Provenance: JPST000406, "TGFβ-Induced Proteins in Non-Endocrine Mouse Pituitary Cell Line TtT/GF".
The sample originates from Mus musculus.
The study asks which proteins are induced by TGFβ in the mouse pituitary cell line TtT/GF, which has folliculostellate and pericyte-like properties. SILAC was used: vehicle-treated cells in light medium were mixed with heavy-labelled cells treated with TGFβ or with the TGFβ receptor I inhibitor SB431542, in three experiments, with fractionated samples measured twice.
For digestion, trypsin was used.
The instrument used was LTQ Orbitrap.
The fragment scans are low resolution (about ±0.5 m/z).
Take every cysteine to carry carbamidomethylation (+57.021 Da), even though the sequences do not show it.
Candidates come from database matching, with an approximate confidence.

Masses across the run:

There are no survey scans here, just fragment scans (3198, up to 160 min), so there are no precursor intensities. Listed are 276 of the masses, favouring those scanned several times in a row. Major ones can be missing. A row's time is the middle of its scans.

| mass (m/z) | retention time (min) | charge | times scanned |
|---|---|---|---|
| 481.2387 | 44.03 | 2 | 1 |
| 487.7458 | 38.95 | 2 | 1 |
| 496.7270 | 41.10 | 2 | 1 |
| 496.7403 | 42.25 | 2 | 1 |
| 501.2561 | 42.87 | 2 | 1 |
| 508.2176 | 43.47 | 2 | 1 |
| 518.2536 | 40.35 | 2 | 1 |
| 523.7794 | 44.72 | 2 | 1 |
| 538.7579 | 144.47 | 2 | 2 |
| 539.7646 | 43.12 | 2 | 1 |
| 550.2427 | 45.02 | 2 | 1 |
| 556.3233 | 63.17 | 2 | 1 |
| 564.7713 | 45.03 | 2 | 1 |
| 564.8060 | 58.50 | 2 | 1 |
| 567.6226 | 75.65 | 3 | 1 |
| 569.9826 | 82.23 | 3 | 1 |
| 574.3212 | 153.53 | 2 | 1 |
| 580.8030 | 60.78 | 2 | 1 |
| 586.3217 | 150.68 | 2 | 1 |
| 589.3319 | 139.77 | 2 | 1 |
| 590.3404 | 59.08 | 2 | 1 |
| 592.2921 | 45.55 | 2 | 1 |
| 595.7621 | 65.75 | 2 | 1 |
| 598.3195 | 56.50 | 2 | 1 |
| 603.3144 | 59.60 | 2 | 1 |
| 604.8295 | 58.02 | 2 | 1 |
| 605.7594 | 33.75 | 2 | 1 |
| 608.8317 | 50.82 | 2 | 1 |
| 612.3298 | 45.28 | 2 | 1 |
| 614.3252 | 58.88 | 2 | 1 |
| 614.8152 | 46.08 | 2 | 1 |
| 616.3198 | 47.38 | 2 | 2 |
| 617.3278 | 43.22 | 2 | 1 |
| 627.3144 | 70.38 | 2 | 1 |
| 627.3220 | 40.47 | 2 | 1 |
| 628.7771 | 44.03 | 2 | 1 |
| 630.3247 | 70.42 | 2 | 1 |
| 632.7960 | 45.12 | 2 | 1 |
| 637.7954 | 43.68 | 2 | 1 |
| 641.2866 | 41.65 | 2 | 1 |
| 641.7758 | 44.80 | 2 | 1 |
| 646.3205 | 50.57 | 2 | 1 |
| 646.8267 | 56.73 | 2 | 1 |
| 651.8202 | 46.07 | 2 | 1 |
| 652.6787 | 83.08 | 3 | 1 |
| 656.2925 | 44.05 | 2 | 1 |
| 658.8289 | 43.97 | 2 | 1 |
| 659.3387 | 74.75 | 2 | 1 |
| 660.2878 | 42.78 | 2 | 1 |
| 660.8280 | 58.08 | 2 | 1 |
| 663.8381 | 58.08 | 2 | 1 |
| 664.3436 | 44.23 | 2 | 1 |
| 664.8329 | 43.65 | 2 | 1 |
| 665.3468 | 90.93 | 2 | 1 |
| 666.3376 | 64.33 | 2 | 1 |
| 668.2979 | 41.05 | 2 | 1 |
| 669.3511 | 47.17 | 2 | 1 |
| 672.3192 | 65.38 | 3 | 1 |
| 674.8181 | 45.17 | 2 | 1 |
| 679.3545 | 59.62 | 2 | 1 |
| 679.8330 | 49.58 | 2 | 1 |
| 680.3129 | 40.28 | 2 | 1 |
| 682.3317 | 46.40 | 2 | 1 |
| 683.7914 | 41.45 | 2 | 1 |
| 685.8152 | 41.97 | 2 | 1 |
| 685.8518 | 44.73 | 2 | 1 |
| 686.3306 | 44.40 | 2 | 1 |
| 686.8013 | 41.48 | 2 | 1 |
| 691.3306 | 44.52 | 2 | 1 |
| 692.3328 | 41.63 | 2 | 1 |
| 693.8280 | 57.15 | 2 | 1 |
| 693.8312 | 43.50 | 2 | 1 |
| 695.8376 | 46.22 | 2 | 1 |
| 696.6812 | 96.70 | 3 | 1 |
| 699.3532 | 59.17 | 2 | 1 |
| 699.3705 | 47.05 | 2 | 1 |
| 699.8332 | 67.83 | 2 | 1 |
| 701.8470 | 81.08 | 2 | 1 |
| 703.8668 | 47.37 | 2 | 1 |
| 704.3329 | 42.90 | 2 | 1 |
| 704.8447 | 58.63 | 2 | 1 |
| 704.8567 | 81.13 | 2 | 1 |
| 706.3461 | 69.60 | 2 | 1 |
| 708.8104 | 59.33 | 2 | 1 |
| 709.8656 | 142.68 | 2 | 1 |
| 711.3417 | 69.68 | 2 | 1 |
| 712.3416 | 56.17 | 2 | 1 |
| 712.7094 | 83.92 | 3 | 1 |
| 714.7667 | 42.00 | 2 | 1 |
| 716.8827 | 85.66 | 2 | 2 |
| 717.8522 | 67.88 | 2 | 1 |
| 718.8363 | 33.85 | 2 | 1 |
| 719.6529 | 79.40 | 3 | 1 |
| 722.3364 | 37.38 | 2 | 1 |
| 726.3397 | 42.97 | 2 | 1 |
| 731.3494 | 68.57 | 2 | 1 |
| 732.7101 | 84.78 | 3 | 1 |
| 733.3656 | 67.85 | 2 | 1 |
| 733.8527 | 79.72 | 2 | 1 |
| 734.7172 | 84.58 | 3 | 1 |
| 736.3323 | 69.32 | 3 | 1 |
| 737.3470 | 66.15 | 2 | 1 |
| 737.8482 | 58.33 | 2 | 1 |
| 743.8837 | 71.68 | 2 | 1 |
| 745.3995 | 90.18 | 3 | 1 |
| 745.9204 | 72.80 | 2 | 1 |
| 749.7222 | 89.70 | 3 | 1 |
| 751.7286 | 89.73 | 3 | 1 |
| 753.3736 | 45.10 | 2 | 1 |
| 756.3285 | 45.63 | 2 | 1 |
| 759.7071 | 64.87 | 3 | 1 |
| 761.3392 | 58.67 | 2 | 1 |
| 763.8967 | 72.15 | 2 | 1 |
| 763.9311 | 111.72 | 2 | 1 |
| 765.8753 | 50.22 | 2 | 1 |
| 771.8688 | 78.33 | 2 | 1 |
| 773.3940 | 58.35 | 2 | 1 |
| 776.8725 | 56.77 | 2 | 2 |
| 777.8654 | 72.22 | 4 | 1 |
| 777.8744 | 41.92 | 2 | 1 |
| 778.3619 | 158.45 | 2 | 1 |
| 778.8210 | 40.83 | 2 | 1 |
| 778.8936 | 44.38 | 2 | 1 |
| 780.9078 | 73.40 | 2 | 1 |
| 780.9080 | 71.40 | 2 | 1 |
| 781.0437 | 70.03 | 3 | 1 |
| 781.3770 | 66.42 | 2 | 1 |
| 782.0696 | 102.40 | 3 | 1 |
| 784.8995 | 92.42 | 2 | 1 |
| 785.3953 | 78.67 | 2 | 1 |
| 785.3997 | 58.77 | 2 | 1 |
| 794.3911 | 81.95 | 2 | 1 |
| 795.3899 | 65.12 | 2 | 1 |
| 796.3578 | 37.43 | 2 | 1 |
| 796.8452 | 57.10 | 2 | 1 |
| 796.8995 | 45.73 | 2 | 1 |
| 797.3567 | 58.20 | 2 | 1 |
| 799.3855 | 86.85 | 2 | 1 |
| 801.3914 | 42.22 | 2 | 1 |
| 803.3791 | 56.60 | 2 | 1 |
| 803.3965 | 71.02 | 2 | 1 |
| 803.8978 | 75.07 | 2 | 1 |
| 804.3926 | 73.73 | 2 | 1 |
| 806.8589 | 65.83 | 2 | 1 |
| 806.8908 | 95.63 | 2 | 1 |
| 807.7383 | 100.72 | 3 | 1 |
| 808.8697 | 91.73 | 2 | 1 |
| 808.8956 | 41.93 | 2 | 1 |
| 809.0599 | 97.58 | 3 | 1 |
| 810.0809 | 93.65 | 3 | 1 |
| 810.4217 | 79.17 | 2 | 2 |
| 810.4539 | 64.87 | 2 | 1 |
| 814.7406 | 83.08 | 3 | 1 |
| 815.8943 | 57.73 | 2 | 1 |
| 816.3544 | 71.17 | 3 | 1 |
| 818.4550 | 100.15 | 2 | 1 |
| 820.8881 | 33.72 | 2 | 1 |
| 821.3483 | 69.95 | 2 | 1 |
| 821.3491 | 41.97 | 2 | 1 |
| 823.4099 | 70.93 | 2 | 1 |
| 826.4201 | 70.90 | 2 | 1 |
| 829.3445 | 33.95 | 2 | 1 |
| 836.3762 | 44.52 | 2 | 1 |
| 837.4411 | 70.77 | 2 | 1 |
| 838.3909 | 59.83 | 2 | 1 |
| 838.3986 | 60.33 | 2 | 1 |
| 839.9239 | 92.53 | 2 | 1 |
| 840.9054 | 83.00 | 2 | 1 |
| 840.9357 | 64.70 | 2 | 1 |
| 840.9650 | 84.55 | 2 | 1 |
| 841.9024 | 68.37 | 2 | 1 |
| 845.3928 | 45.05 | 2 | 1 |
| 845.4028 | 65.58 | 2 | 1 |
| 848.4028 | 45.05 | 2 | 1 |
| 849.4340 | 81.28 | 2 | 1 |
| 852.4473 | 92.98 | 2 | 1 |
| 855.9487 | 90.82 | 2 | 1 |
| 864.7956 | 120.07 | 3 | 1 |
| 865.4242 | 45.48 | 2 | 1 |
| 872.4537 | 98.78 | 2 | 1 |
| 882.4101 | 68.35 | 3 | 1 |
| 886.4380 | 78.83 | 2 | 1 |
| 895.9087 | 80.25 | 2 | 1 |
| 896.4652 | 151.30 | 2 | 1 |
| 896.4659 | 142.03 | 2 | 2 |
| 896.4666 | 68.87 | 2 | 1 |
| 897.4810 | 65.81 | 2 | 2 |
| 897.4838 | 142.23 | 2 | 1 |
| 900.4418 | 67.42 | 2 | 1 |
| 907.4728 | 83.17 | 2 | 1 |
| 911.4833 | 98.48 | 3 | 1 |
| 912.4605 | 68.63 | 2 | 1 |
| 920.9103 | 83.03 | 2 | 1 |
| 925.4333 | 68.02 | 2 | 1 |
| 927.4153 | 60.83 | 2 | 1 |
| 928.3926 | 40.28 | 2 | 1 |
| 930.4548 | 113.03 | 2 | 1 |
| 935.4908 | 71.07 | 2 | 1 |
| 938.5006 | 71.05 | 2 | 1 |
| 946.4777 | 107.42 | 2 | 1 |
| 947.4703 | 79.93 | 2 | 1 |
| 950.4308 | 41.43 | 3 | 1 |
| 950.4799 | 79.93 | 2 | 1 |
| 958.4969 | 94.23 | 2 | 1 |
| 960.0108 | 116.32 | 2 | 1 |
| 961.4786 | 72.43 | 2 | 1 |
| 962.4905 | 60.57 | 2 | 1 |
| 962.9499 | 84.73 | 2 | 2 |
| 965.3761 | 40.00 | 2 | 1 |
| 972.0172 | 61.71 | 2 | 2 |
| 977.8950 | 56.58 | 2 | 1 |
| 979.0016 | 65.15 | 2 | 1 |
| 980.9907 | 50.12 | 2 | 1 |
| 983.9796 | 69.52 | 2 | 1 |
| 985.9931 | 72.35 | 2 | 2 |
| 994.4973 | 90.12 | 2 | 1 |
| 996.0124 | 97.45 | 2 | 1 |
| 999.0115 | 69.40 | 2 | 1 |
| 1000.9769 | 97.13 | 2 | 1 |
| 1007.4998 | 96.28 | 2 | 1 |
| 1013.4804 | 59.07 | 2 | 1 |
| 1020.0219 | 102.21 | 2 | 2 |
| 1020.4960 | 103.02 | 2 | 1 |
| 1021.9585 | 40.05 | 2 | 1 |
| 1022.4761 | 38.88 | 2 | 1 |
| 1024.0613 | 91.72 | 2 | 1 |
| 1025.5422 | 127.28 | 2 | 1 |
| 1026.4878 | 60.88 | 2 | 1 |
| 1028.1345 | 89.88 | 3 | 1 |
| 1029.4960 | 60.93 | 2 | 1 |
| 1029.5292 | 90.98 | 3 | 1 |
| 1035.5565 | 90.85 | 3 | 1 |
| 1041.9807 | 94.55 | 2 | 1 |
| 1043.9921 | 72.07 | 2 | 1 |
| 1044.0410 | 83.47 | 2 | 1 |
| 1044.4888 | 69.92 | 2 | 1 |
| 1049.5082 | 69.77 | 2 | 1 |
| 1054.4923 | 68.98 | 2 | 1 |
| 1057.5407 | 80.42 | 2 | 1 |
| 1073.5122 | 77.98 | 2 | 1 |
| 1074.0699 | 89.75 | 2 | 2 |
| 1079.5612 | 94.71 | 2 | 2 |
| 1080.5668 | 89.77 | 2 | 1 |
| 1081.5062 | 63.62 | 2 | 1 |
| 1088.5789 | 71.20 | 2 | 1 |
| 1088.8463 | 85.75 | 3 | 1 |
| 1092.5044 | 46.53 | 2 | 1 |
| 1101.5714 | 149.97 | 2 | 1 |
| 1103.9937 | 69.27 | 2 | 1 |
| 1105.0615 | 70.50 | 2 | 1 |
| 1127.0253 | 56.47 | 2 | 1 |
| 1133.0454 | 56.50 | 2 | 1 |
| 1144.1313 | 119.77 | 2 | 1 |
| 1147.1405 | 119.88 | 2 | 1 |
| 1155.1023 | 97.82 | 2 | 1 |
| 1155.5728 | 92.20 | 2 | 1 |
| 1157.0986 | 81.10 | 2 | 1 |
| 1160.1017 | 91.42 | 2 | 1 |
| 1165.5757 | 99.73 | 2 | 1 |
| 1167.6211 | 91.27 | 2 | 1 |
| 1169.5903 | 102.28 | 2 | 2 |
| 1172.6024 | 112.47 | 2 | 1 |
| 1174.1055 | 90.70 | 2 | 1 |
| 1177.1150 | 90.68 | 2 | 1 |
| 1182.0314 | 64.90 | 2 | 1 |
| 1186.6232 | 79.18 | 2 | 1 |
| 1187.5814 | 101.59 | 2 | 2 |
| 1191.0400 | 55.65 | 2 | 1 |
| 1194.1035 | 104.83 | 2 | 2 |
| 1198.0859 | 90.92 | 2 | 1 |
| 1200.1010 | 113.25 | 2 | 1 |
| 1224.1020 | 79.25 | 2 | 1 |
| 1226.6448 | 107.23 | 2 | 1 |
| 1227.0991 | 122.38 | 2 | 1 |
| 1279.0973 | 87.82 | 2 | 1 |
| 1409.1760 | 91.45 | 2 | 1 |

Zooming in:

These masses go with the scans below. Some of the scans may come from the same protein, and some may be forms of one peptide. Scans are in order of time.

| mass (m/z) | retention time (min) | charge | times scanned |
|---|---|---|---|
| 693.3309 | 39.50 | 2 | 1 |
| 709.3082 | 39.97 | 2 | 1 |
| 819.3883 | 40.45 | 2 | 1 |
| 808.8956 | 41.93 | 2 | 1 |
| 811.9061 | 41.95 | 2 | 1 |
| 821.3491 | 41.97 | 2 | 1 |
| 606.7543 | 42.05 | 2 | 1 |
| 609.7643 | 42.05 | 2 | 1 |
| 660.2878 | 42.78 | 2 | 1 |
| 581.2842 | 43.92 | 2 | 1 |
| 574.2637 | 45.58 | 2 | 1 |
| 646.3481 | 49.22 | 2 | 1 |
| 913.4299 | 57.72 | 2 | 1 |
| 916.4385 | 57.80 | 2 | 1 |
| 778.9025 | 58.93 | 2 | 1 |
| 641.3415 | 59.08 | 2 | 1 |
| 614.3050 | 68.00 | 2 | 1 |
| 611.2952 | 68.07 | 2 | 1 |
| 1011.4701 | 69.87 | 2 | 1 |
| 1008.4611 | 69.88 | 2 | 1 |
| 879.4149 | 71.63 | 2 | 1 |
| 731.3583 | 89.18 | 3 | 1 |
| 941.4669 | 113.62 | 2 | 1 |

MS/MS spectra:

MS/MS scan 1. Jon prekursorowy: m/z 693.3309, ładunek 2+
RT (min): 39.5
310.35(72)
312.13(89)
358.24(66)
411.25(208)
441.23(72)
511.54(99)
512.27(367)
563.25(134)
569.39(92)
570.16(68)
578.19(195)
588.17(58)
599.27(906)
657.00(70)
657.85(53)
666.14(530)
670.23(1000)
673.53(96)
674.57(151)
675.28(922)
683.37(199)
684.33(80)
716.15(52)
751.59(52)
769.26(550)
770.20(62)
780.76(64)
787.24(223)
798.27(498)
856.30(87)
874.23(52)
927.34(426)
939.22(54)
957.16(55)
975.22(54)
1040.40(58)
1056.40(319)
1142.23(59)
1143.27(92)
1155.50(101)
Fragment assignments: y3 +TER[Label:13C(6)] (411.25); y4 +T (512.27); y5 +S (599.27); y6 +A (670.23); y7 +Q (798.27); y8 +E (927.34); y9 +E (1056.40); y10 +V (1155.50); y10++ (578.19); b5 (588.17); b6 +Q (716.15); b7 +A (787.24); b8 +S (874.23); b9 +T (975.22); y10-H2O++ (569.39); b3-H2O (312.13); b4-H2O (441.23); b7-H2O (769.26); b8-H2O (856.30)
Ranking:
* ETVEEQASTTER[Label:13C(6)] (prob. 0.99)
Source protein: Cullin-4B (Cul4b, A2A432)

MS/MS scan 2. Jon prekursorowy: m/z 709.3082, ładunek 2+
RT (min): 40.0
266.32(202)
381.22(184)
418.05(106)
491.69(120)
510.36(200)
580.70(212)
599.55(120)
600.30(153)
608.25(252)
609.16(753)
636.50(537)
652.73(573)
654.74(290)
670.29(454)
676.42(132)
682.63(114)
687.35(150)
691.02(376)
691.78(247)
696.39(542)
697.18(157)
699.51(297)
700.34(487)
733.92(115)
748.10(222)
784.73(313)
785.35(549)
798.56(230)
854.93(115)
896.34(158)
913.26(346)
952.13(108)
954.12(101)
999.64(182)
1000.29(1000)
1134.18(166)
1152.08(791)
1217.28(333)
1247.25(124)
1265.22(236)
Fragment assignments: y2 +LK[Label:13C(6)] (266.32); y3 +D (381.22); y4 +E (510.36); y5 +C (670.29); y6 +D (785.35); y7 +Q (913.26); y8 +S (1000.29); y9++ +C (580.70); y10 +G (1217.28); y10++ (609.16); y11++ +S (652.73); b4 (418.05); b7 +SQD (748.10); b10 +CED (1152.08); b11 +L (1265.22); y7-NH3 (896.34); y8-H2O++ (491.69); y10-H2O++ (600.30); b10-H2O (1134.18); b11-H2O (1247.25); prec-H2O++ (700.34)
Ranking:
* LSGCSQDCEDLK[Label:13C(6)] (prob. 0.99)
Source protein: Prolow-density lipoprotein receptor-related protein 1 (Lrp1, Q91ZX7)

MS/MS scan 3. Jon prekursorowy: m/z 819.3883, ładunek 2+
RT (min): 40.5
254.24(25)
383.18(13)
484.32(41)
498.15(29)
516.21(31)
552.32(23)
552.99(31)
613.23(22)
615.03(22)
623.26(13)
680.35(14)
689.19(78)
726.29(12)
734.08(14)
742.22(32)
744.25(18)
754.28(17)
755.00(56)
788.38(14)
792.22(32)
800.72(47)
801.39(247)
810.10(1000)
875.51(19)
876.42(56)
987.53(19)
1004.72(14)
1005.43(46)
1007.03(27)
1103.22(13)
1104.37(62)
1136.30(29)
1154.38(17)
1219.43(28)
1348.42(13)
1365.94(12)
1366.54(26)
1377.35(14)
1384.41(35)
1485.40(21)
Fragment assignments: y2 +TK[Label:13C(6)] (254.24); y3 +E (383.18); y4 +T (484.32); y5 +E (613.23); y6 +E (742.22); y7 +K[Label:13C(6)] (876.42); y8 +E (1005.43); y9 +V (1104.37); y9++ (552.99); y10 +D (1219.43); y12++ +GT (689.19); y13++ +M (755.00); b10 (1154.38); b12 +TE (1384.41); b13 +T (1485.40); b5-H2O (516.21); b6-H2O (615.03); b10-H2O (1136.30); b12-H2O (1366.54); prec-H2O++ (810.10)
Ranking:
* EMGTDVEK[Label:13C(6)]EETETK[Label:13C(6)] (prob. 0.99)
Source protein: A-kinase anchor protein 12 (Akap12, Q9WTQ5)

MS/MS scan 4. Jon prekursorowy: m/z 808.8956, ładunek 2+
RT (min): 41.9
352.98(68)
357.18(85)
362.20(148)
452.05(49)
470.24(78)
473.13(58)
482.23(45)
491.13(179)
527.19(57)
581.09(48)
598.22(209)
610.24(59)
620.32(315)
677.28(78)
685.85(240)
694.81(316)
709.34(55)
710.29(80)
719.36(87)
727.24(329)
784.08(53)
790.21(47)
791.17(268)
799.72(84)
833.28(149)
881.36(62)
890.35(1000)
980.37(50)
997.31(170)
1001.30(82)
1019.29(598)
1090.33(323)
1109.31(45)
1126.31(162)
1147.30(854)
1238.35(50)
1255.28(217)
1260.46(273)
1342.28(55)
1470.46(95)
Fragment assignments: y3 +SQK (362.20); y4 +E (491.13); y5 +E (620.32); y6 +V (719.36); y7 +N (833.28); y8 +G (890.35); y9 +E (1019.29); y10 +A (1090.33); y11 +G (1147.30); y12 +L (1260.46); y13++ +Q (694.81); b3 +VEQ (357.18); b4 +L (470.24); b5 +G (527.19); b6 +A (598.22); b7 +E (727.24); b8 +G (784.08); b10 +NV (997.31); b11 +E (1126.31); b12 +E (1255.28); b13 +S (1342.28); b14 +Q (1470.46); y4-H2O (473.13); y9-H2O (1001.30); y13-H2O++ (685.85); b4-H2O (452.05); b6-NH3 (581.09); b7-H2O (709.34); b7-NH3 (710.29); b9-NH3 (881.36); b10-NH3 (980.37); b11-NH3 (1109.31); b12-NH3 (1238.35); prec-H2O++ (799.72)
Ranking:
* VEQLGAEGNVEESQK (prob. 0.99)
Source protein: Putative RNA-binding protein Luc7-like 2 (Luc7l2, Q7TNC4)

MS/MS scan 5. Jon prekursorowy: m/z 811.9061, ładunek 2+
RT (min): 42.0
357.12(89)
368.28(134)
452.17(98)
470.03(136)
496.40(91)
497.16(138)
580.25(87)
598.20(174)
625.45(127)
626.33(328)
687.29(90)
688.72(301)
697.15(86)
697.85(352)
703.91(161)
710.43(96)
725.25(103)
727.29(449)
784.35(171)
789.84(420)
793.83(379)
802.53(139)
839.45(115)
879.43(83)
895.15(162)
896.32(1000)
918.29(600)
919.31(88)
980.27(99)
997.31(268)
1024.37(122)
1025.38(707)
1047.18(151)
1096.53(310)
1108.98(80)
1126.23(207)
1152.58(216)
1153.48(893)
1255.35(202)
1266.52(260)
Compared with scan 4, the neutral mass is about 6.02 Da heavier. The peaks in common include scan 4's b3, b4, b6, b7, b8, b10, b11 and b12. Shifted by that mass: that scan's y3 to 368.28, y4 to 497.16, y5 to 626.33, y6 to 725.25, y7 to 839.45.
Fragment assignments: y3 +SQK[Label:13C(6)] (368.28); y4 +E (497.16); y5 +E (626.33); y6 +V (725.25); y7 +N (839.45); y8 +G (896.32); y9 +E (1025.38); y10 +A (1096.53); y11 +G (1153.48); y12 +L (1266.52); y13++ +Q (697.85); b3 +VEQ (357.12); b4 +L (470.03); b6 +GA (598.20); b7 +E (727.29); b8 +G (784.35); b10 +NV (997.31); b11 +E (1126.23); b12 +E (1255.35); b4-H2O (452.17); b6-H2O (580.25); b10-NH3 (980.27)
Ranking:
* VEQLGAEGNVEESQK[Label:13C(6)] (prob. 0.99)
Source protein: Putative RNA-binding protein Luc7-like 2 (Luc7l2, Q7TNC4)

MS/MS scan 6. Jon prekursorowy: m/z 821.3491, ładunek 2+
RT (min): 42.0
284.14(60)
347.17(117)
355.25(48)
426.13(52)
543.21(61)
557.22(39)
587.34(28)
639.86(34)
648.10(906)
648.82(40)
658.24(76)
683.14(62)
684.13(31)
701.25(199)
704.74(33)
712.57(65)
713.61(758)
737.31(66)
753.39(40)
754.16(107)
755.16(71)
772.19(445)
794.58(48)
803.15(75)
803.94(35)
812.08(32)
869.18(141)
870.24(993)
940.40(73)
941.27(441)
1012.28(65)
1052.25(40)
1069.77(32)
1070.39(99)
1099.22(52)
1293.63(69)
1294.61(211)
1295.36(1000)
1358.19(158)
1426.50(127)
Fragment assignments: y2 +MK[Label:13C(6)] (284.14); y5 +SGD (543.21); y6 +D (658.24); y8 +PD (870.24); y9 +A (941.27); y10 +E (1070.39); y12 +PQ (1295.36); y12++ (648.10); y13 +M (1426.50); y13++ (713.61); b3 +SQM (347.17); b6 +PQE (701.25); b7 +A (772.19); b8 +P (869.18); b10 +DD (1099.22); y10-H2O (1052.25); y13-H2O++ (704.74); b4-H2O (426.13); b6-H2O (683.14); b7-H2O (754.16)
Ranking:
* SQMPQEAPDDSGDMK[Label:13C(6)] (prob. 0.99)
Source protein: Ankycorbin (Rai14, Q9EP71)

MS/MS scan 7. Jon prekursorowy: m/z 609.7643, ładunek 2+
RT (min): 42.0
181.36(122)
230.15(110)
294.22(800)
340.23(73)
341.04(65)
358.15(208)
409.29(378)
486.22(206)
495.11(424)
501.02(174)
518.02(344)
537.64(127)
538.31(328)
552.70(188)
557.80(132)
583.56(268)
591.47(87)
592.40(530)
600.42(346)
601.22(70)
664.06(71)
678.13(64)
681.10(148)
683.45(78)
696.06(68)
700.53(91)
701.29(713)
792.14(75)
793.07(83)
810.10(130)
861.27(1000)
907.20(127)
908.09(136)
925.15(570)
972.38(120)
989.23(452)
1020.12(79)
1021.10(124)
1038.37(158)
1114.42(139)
Fragment assignments: y2 +IR[Label:13C(6)] (294.22); y3 +D (409.29); y4 +E (538.31); y5 +Y (701.29); y6 +C (861.27); y7 +Q (989.23); y7++ (495.11); y8++ +D (552.70); b2 +ND (230.15); b3 +Q (358.15); b4 +C (518.02); b5 +Y (681.10); b6 +E (810.10); b7 +D (925.15); b8 +I (1038.37); y5-H2O (683.45); y7-NH3 (972.38); y7-H2O++ (486.22); b3-H2O (340.23); b4-NH3 (501.02); b5-NH3 (664.06); b6-H2O (792.14); b6-NH3 (793.07); b7-H2O (907.20); b7-NH3 (908.09); b8-H2O (1020.12); prec-H2O++ (600.42)
Ranking:
* NDQCYEDIR[Label:13C(6)] (prob. 0.99)
Source protein: Coronin-1B (Coro1b, Q9WUM3)

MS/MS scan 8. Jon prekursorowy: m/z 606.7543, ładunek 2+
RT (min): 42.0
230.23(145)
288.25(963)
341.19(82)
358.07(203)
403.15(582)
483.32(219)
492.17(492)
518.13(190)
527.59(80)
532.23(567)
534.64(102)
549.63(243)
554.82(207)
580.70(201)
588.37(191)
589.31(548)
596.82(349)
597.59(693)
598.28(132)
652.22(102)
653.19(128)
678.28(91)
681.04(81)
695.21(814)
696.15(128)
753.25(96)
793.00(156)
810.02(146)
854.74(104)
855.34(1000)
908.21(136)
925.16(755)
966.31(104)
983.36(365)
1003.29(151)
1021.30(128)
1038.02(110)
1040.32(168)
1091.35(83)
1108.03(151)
Compared with scan 7, the neutral mass is about 6.02 Da lighter. The peaks in common include that scan's b3, b4, b5 and b7. Shifted by that mass: that scan's y2 to 288.25, y3 to 403.15, y4 to 532.23, y5 to 695.21, y6 to 855.34.
Fragment assignments: y2 +IR (288.25); y3 +D (403.15); y4 +E (532.23); y5 +Y (695.21); y6 +C (855.34); y7 +Q (983.36); y7++ (492.17); y8++ +D (549.63); b3 +NDQ (358.07); b4 +C (518.13); b5 +Y (681.04); b7 +ED (925.16); y5-NH3 (678.28); y7-NH3 (966.31); y7-H2O++ (483.32); b7-NH3 (908.21); b8-NH3 (1021.30); a5 (653.19); prec-H2O++ (597.59); y5 13C (696.15)
Ranking:
* NDQCYEDIR (prob. 0.99)
Source protein: Coronin-1B (Coro1b, Q9WUM3)

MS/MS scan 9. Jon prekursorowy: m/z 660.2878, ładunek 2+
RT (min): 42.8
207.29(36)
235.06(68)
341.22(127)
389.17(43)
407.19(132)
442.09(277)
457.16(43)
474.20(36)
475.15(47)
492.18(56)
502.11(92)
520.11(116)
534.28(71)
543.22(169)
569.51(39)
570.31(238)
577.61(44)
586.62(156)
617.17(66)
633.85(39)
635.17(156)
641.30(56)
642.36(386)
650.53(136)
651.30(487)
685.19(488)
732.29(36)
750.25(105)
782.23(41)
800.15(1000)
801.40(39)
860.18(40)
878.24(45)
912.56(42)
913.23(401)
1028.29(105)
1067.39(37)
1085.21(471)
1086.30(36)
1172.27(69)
Fragment assignments: y2 +CR[Label:13C(6)] (341.22); y3 +T (442.09); y4 +Q (570.31); y5 +D (685.19); y6 +D (800.15); y7 +L (913.23); y7++ (457.16); y8 +D (1028.29); y9 +G (1085.21); y9++ (543.22); y10 +S (1172.27); y10++ (586.62); b2 +FS (235.06); b4 +GD (407.19); b5 +L (520.11); b6 +D (635.17); b7 +D (750.25); b8 +Q (878.24); y6-H2O (782.23); y9-H2O (1067.39); y9-H2O++ (534.28); y10-H2O++ (577.61); b4-H2O (389.17); b5-H2O (502.11); b6-H2O (617.17); b7-H2O (732.29); b8-H2O (860.18); a5 (492.18); prec-H2O++ (651.30); y9 13C (1086.30)
Ranking:
* FSGDLDDQTCR[Label:13C(6)] (prob. 0.99)
Source protein: Lupus La protein homolog (Ssb, P32067)

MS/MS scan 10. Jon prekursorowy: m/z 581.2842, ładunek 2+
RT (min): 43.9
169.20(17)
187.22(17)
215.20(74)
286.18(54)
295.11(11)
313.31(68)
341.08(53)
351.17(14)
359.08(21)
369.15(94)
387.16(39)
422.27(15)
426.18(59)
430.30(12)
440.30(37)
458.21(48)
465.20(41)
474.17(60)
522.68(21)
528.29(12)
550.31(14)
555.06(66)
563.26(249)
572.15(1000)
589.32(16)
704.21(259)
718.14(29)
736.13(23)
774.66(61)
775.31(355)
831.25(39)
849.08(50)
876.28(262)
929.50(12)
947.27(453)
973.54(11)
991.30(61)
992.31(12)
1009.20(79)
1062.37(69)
Fragment assignments: y2 +CK[Label:13C(6)] (313.31); y3 +I (426.18); y4 +Y (589.32); y5 +D (704.21); y6 +A (775.31); y7 +T (876.28); y8 +A (947.27); y8++ (474.17); y9 +D (1062.37); b2 +VD (215.20); b3 +A (286.18); b4 +T (387.16); b5 +A (458.21); b7 +DY (736.13); b9 +IC (1009.20); y8-H2O++ (465.20); y9-H2O++ (522.68); b4-H2O (369.15); b5-H2O (440.30); b6-H2O (555.06); b7-H2O (718.14); b8-H2O (831.25); b9-H2O (991.30); a4 (359.08); prec-H2O++ (572.15); b9-H2O 13C (992.31)
Ranking:
* VDATADYICK[Label:13C(6)] (prob. 0.99)
Source protein: ATP-citrate synthase (Acly, Q91V92)

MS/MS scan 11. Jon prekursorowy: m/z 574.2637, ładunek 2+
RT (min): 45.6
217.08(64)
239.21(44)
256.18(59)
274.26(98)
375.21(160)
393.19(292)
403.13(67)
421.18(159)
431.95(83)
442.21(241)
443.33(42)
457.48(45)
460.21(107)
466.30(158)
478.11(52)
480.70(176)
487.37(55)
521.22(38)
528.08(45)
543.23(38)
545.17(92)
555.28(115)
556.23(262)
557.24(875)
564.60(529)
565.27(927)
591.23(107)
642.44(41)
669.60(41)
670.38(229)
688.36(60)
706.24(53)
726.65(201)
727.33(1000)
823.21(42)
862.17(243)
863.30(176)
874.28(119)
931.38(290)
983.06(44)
Fragment assignments: y3 +TCR[Label:13C(6)] (442.21); y4 +D (557.24); y5 +I (670.38); y6 +G (727.33); y7 +F (874.28); y8 +G (931.38); y8++ (466.30); b2 +TD (217.08); b3 +G (274.26); b4 +F (421.18); b5 +G (478.11); b6 +I (591.23); b7 +D (706.24); b3-H2O (256.18); b4-H2O (403.13); b5-H2O (460.21); b7-H2O (688.36); a4 (393.19); prec-H2O++ (565.27); y3 13C (443.33)
Ranking:
* TDGFGIDTCR[Label:13C(6)] (prob. 0.99)
Source protein: Calpain small subunit 1 (Capns1, O88456)

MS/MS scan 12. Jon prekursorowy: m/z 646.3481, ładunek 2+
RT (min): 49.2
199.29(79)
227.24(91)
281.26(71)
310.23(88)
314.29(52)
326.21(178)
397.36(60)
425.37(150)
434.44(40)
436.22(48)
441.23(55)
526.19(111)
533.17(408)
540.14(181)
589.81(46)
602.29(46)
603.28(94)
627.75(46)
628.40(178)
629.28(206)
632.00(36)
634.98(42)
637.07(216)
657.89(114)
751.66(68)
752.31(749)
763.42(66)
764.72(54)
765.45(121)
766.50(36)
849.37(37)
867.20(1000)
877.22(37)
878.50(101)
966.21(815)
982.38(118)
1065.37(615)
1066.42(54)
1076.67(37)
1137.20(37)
Fragment assignments: y2 +ER[Label:13C(6)] (310.23); y4 +TD (526.19); y6 +PE (752.31); y7 +D (867.20); y8 +V (966.21); y9 +V (1065.37); y9++ (533.17); y10++ +L (589.81); b2 +LL (227.24); b3 +V (326.21); b5 +VD (540.14); b9 (982.38); a2 (199.29); a4 (397.36); b4 or y3 (425.37); y9 13C (1066.42)
Ranking:
* LLVVDPETDER[Label:13C(6)] (prob. 0.99)
Source protein: Na(+)/H(+) exchange regulatory cofactor NHE-RF1 (Nherf1, P70441)

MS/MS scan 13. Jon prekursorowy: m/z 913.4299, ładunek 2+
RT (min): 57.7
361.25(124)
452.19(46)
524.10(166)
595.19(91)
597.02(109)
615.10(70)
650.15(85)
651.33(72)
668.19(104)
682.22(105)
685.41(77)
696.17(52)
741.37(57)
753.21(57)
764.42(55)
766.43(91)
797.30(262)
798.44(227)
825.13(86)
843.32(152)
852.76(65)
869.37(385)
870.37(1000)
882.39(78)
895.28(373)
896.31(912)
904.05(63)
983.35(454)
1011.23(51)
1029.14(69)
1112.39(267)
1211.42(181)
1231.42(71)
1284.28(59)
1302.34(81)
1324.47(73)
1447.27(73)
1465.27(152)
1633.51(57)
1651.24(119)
Fragment assignments: y3 +SVR (361.25); y4 +Y (524.10); y5 +A (595.19); y6 +S (682.22); y7 +D (797.30); y9 +GE (983.35); y10 +E (1112.39); y11 +V (1211.42); y12 +I (1324.47); b6 (615.10); b8 +VE (843.32); b12 (1231.42); b13 +A (1302.34); b7-H2O (696.17); b8-H2O (825.13); b9-H2O (882.39); b10-H2O (1011.23); b16-H2O (1633.51); b6-H2O or y11-H2O++ (597.02)
Ranking:
* TEAAEIVEGEDSAYSVR (prob. 0.99)
Source protein: Filamin-C (Flnc, Q8VHX6)

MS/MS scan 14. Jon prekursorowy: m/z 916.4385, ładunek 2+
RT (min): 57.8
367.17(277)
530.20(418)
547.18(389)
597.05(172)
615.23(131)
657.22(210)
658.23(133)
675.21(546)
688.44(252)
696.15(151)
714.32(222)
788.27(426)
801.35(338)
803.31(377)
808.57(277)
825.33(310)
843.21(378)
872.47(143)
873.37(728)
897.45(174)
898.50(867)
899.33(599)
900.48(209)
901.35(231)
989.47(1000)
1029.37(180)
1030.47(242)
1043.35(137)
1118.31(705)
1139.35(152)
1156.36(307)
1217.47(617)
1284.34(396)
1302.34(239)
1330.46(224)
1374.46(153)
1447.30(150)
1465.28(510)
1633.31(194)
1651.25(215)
Relative to scan 13, the neutral mass is about 6.02 Da heavier. The peaks in common include scan 13's b6, b8 and b13. Shifted by that mass: that scan's y3 to 367.17, y4 to 530.20, y6 to 688.44, y7 to 803.31, y9 to 989.47.
Fragment assignments: y3 +SVR[Label:13C(6)] (367.17); y4 +Y (530.20); y6 +SA (688.44); y7 +D (803.31); y9 +GE (989.47); y10 +E (1118.31); y11 +V (1217.47); y12 +I (1330.46); y15++ +AAE (801.35); b6 (615.23); b7 +V (714.32); b8 +E (843.21); b10 +GE (1029.37); b13 +DSA (1302.34); b6-H2O (597.05); b7-H2O (696.15); b8-H2O (825.33)
Ranking:
* TEAAEIVEGEDSAYSVR[Label:13C(6)] (prob. 0.99)
Source protein: Filamin-C (Flnc, Q8VHX6)

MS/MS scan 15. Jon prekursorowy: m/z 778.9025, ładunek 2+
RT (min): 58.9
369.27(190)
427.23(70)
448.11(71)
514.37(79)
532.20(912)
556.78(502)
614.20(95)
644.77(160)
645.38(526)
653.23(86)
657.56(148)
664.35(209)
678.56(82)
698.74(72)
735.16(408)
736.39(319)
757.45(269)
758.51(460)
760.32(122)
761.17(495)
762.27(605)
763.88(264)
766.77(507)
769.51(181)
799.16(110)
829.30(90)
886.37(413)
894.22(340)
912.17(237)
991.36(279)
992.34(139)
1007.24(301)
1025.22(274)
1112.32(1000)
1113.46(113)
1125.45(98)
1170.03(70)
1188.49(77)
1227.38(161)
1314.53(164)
Fragment assignments: y3 +TSR[Label:13C(6)] (369.27); y4 +Y (532.20); y5 +I (645.38); y6 +I (758.51); y7 +A (829.30); y8 +G (886.37); y10 +PE (1112.32); y10++ (556.78); y11 +D (1227.38); y11++ (614.20); y12 +S (1314.53); y12++ (657.56); b8 (799.16); b9 +I (912.17); b10 +I (1025.22); b11 +Y (1188.49); b4-H2O (427.23); b6-H2O (653.23); b9-H2O (894.22); y10 13C (1113.46)
Ranking:
* ELSDPEGAIIYTSR[Label:13C(6)] (prob. 0.99)
Source protein: Phosphoribosylformylglycinamidine synthase (Pfas, Q5SUR0)

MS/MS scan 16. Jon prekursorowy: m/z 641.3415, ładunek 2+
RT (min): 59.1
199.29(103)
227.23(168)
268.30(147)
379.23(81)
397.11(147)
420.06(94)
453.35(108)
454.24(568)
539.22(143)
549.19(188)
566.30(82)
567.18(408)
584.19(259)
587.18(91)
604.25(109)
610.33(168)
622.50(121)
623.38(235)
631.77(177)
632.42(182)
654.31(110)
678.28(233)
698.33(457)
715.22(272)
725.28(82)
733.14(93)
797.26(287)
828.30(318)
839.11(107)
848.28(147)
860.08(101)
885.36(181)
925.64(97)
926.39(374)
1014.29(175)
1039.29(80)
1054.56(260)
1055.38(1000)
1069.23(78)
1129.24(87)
Fragment assignments: y3 +EDK[Label:13C(6)] (397.11); y4 +G (454.24); y5 +I (567.18); y6 +M (698.33); y7 +V (797.26); y8 +E (926.39); y9 +E (1055.38); b5 (584.19); b6 +M (715.22); b7 +I (828.30); b8 +G (885.36); b9 +E (1014.29); y5-H2O (549.19); b5-H2O (566.30); prec-H2O++ (632.42)
Ranking:
* LIEEVMIGEDK[Label:13C(6)] (prob. 0.99)
Source protein: T-complex protein 1 subunit beta (Cct2, P80314)

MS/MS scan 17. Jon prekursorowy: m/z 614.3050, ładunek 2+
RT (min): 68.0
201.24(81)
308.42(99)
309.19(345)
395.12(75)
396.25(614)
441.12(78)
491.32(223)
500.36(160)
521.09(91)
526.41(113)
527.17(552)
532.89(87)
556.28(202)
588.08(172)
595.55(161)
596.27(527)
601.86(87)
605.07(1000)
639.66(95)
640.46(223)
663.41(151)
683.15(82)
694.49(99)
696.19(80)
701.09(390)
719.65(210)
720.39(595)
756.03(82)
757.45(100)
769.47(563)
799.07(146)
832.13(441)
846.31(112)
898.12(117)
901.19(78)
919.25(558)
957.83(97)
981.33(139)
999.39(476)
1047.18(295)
Fragment assignments: y3 +GAR[Label:13C(6)] (309.19); y4 +S (396.25); y5 +M (527.17); y6 +I (640.46); y7 +E (769.47); y8 +E (898.12); y9 +T (999.39); y9++ (500.36); b5 (588.08); b6 +I (701.09); b7 +M (832.13); b8 +S (919.25); b10 +GA (1047.18); y9-H2O (981.33); y9-H2O++ (491.32); b4-H2O (441.12); b6-H2O (683.15); b8-H2O (901.19); prec-H2O++ (605.07)
Ranking:
* DITEEIMSGAR[Label:13C(6)] (prob. 0.99)
Source protein: Eukaryotic translation initiation factor 4 gamma 1 (Eif4g1, Q6NZJ6)

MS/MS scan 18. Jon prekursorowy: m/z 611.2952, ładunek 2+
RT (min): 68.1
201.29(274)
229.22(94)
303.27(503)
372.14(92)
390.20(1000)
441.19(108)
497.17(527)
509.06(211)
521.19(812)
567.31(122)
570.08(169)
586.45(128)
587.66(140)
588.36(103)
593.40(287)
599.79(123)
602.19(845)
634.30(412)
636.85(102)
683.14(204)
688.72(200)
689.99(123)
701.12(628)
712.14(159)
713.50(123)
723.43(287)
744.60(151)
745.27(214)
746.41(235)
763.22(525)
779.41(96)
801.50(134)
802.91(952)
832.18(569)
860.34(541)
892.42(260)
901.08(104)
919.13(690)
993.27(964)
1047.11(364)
Relative to scan 17, the neutral mass is about 6.02 Da lighter. Recurring here: scan 17's b5, b6, b7, b8 and b10. Moved by the same mass: scan 17's y3 to 303.27, y4 to 390.20, y5 to 521.19, y6 to 634.30, y7 to 763.22.
Fragment assignments: y3 +GAR (303.27); y4 +S (390.20); y5 +M (521.19); y6 +I (634.30); y7 +E (763.22); y8 +E (892.42); y9 +T (993.27); y9++ (497.17); b5 (588.36); b6 +I (701.12); b7 +M (832.18); b8 +S (919.13); b10 +GA (1047.11); y4-H2O (372.14); y7-H2O (745.27); b4-H2O (441.19); b5-H2O (570.08); b6-H2O (683.14); prec-H2O++ (602.19)
Ranking:
* DITEEIMSGAR (prob. 0.99)
Source protein: Eukaryotic translation initiation factor 4 gamma 1 (Eif4g1, Q6NZJ6)

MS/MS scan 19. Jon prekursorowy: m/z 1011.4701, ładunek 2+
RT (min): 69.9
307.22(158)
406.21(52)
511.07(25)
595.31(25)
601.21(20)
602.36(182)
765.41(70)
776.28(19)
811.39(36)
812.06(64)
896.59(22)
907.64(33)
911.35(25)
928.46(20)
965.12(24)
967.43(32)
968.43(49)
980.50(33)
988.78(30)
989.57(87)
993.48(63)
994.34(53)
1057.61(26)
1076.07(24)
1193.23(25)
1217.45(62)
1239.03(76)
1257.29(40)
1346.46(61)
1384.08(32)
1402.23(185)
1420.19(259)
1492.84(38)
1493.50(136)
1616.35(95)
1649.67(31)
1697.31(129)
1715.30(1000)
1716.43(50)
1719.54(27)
Fragment assignments: y3 +PGK[Label:13C(6)] (307.22); y4 +V (406.21); y6 +PV (602.36); y7 +Y (765.41); y8 +Y (928.46); y9 +E (1057.61); y10 +C (1217.45); y11 +E (1346.46); y12 +F (1493.50); y14 +GV (1649.67); b9 (965.12); b11 +EY (1257.29); b12 +Y (1420.19); b14 +PV (1616.35); b15 +V (1715.30); b6-H2O (511.07); b10-H2O (1076.07); b12-H2O (1402.23); b15-H2O (1697.31); b15 13C (1716.43)
Ranking:
* EAGDGVFECEYYPVVPGK[Label:13C(6)] (prob. 0.99)
Source protein: Filamin-C (Flnc, Q8VHX6)

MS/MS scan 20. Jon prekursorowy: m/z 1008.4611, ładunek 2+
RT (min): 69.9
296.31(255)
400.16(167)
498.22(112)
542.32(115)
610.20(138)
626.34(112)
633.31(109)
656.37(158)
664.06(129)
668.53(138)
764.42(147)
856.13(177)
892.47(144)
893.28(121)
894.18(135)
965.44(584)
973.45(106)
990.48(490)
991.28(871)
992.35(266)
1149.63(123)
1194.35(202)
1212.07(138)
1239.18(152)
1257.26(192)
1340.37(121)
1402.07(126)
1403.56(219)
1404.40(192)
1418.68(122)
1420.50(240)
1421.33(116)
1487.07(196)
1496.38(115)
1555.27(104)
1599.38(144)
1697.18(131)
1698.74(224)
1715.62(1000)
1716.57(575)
Relative to scan 19, this peptide measures about 6.02 Da lighter. Recurring here: scan 19's b9, b11, b12 and b15. Shifted by that mass: that scan's y4 to 400.16, y11 to 1340.37.
Fragment assignments: y4 (400.16); y11 (1340.37); b9 (965.44); b11 +EY (1257.26); b12 +Y (1420.50); b15 +PVV (1715.62); b12 13C (1421.33); b15 13C (1716.57)
Ranking:
* EAGDGVFECEYYPVVPGK (prob. 0.90)
Source protein: Filamin-C (Flnc, Q8VHX6)

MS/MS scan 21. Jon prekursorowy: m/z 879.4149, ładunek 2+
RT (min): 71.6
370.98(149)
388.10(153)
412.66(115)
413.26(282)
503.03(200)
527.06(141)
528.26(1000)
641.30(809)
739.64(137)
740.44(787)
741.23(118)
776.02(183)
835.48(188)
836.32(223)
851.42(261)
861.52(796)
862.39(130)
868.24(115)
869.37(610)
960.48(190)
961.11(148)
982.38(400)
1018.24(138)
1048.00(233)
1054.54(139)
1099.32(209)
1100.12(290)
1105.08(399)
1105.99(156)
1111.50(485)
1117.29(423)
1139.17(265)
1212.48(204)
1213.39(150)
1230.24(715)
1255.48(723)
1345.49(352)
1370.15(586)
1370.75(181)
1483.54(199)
Fragment assignments: y3 +TMR[Label:13C(6)] (413.26); y4 +D (528.26); y5 +I (641.30); y6 +V (740.44); y7 +E (869.37); y8 +L (982.38); y9 +E (1111.50); y11 +GS (1255.48); y12 +D (1370.75); y13 +L (1483.54); b3 +CNL (388.10); b4 +D (503.03); b7 +GSE (776.02); b9 +LE (1018.24); b10 +V (1117.29); b11 +I (1230.24); b12 +D (1345.49); y7-H2O (851.42); b3-NH3 (370.98); b10-H2O (1099.32); b11-H2O (1212.48); b11-H2O 13C (1213.39)
Ranking:
* CNLDGSELEVIDTMR[Label:13C(6)] (prob. 0.99)
Source protein: Prolow-density lipoprotein receptor-related protein 1 (Lrp1, Q91ZX7)

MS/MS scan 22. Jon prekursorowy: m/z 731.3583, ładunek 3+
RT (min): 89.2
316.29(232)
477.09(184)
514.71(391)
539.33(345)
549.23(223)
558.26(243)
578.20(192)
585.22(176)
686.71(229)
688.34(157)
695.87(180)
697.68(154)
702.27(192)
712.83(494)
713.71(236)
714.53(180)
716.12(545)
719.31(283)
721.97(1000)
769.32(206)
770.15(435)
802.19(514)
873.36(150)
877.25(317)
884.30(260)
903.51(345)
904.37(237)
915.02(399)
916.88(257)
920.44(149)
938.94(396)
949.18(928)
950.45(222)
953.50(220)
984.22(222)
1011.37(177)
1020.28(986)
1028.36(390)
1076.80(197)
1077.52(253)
Fragment assignments: y6 (802.19); y7 +F (949.18); y8 +Q (1077.52); y8++ (539.33); y15++ (916.88); b6 (716.12); b8 +AQ (915.02); b9 +L (1028.36); b9++ (514.71); b12++ +SQF (695.87); b16++ (938.94); b17++ +Y (1020.28); b7-H2O (769.32); b7-NH3 (770.15); b10-H2O++ (549.23); b12-H2O++ (686.71); b15-H2O++ (873.36); y4 or b10++ (558.26); b17-H2O++ or b9-NH3 (1011.37)
Ranking:
* EVMQEVAQLSQFDEELYK[Label:13C(6)] (prob. 0.99)
Source protein: Serine--tRNA ligase, cytoplasmic (Sars1, P26638)

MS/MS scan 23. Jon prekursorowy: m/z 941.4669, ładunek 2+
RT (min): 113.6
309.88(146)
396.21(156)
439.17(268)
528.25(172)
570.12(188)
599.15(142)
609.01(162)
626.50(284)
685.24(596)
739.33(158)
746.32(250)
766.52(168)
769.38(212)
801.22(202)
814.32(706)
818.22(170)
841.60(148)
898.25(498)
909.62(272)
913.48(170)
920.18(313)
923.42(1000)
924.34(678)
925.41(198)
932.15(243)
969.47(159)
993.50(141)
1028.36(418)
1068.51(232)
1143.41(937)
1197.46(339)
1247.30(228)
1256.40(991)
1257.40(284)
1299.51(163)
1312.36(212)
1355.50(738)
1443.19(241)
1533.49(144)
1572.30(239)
Fragment assignments: y3 +EER[Label:13C(6)] (439.17); y4 +M (570.12); y5 +D (685.24); y6 +E (814.32); y7 +V (913.48); y8 +D (1028.36); y9 +D (1143.41); y10 +L (1256.40); y11 +V (1355.50); y14++ +INV (841.60); y15++ +L (898.25); b6 (626.50); b7 +L (739.33); b9 +DD (969.47); b10 +V (1068.51); b11 +E (1197.46); prec-H2O++ (932.15); y10 13C (1257.40)
Ranking:
* SLINVVLDDVEDMEER[Label:13C(6)] (prob. 0.99)
Source protein: DNA excision repair protein ERCC-6-like (Ercc6l, Q8BHK9)

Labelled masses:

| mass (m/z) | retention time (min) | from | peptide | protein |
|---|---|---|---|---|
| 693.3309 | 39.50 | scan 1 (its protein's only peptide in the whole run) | ETVEEQASTTER[Label:13C(6)] | Cul4b (rests on one peptide) |
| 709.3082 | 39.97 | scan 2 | LSGCSQDCEDLK[Label:13C(6)] | Lrp1 |
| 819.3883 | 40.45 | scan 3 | EMGTDVEK[Label:13C(6)]EETETK[Label:13C(6)] | Akap12 |
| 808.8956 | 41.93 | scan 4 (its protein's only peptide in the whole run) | VEQLGAEGNVEESQK | Luc7l2 (rests on one peptide) |
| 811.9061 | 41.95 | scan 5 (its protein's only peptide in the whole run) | VEQLGAEGNVEESQK[Label:13C(6)] | Luc7l2 (rests on one peptide) |
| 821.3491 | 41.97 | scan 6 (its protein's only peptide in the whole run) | SQMPQEAPDDSGDMK[Label:13C(6)] | Rai14 (rests on one peptide) |
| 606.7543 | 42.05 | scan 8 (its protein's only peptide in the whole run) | NDQCYEDIR | Coro1b (rests on one peptide) |
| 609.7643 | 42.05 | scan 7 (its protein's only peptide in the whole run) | NDQCYEDIR[Label:13C(6)] | Coro1b (rests on one peptide) |
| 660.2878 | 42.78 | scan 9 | FSGDLDDQTCR[Label:13C(6)] | Ssb |
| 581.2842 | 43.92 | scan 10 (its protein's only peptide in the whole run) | VDATADYICK[Label:13C(6)] | Acly (rests on one peptide) |
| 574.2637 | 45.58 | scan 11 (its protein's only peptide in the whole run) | TDGFGIDTCR[Label:13C(6)] | Capns1 (rests on one peptide) |
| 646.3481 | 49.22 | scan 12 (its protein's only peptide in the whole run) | LLVVDPETDER[Label:13C(6)] | Nherf1 (rests on one peptide) |
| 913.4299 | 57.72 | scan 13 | TEAAEIVEGEDSAYSVR | Flnc |
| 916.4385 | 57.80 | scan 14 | TEAAEIVEGEDSAYSVR[Label:13C(6)] | Flnc |
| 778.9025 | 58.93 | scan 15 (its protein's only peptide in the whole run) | ELSDPEGAIIYTSR[Label:13C(6)] | Pfas (rests on one peptide) |
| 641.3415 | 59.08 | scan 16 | LIEEVMIGEDK[Label:13C(6)] | Cct2 |
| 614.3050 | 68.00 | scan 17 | DITEEIMSGAR[Label:13C(6)] | Eif4g1 |
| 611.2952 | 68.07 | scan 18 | DITEEIMSGAR | Eif4g1 |
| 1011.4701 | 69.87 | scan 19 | EAGDGVFECEYYPVVPGK[Label:13C(6)] | Flnc |
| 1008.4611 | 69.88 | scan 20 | EAGDGVFECEYYPVVPGK | Flnc |
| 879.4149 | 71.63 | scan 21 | CNLDGSELEVIDTMR[Label:13C(6)] | Lrp1 |
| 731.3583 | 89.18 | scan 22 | EVMQEVAQLSQFDEELYK[Label:13C(6)] | Sars1 |
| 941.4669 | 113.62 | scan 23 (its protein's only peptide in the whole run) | SLINVVLDDVEDMEER[Label:13C(6)] | Ercc6l (rests on one peptide) |

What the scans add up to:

- Scans 2 and 21: 2 peptides of Prolow-density lipoprotein receptor-related protein 1 (Lrp1, Q91ZX7). These scans cover residues 1770-1784 and 2950-2961 of its 4545 residues.
- Scans 13, 14, 19 and 20: 2 peptides of Filamin-C (Flnc, Q8VHX6). These scans cover residues 528-545 and 2262-2278 of its 2726 residues.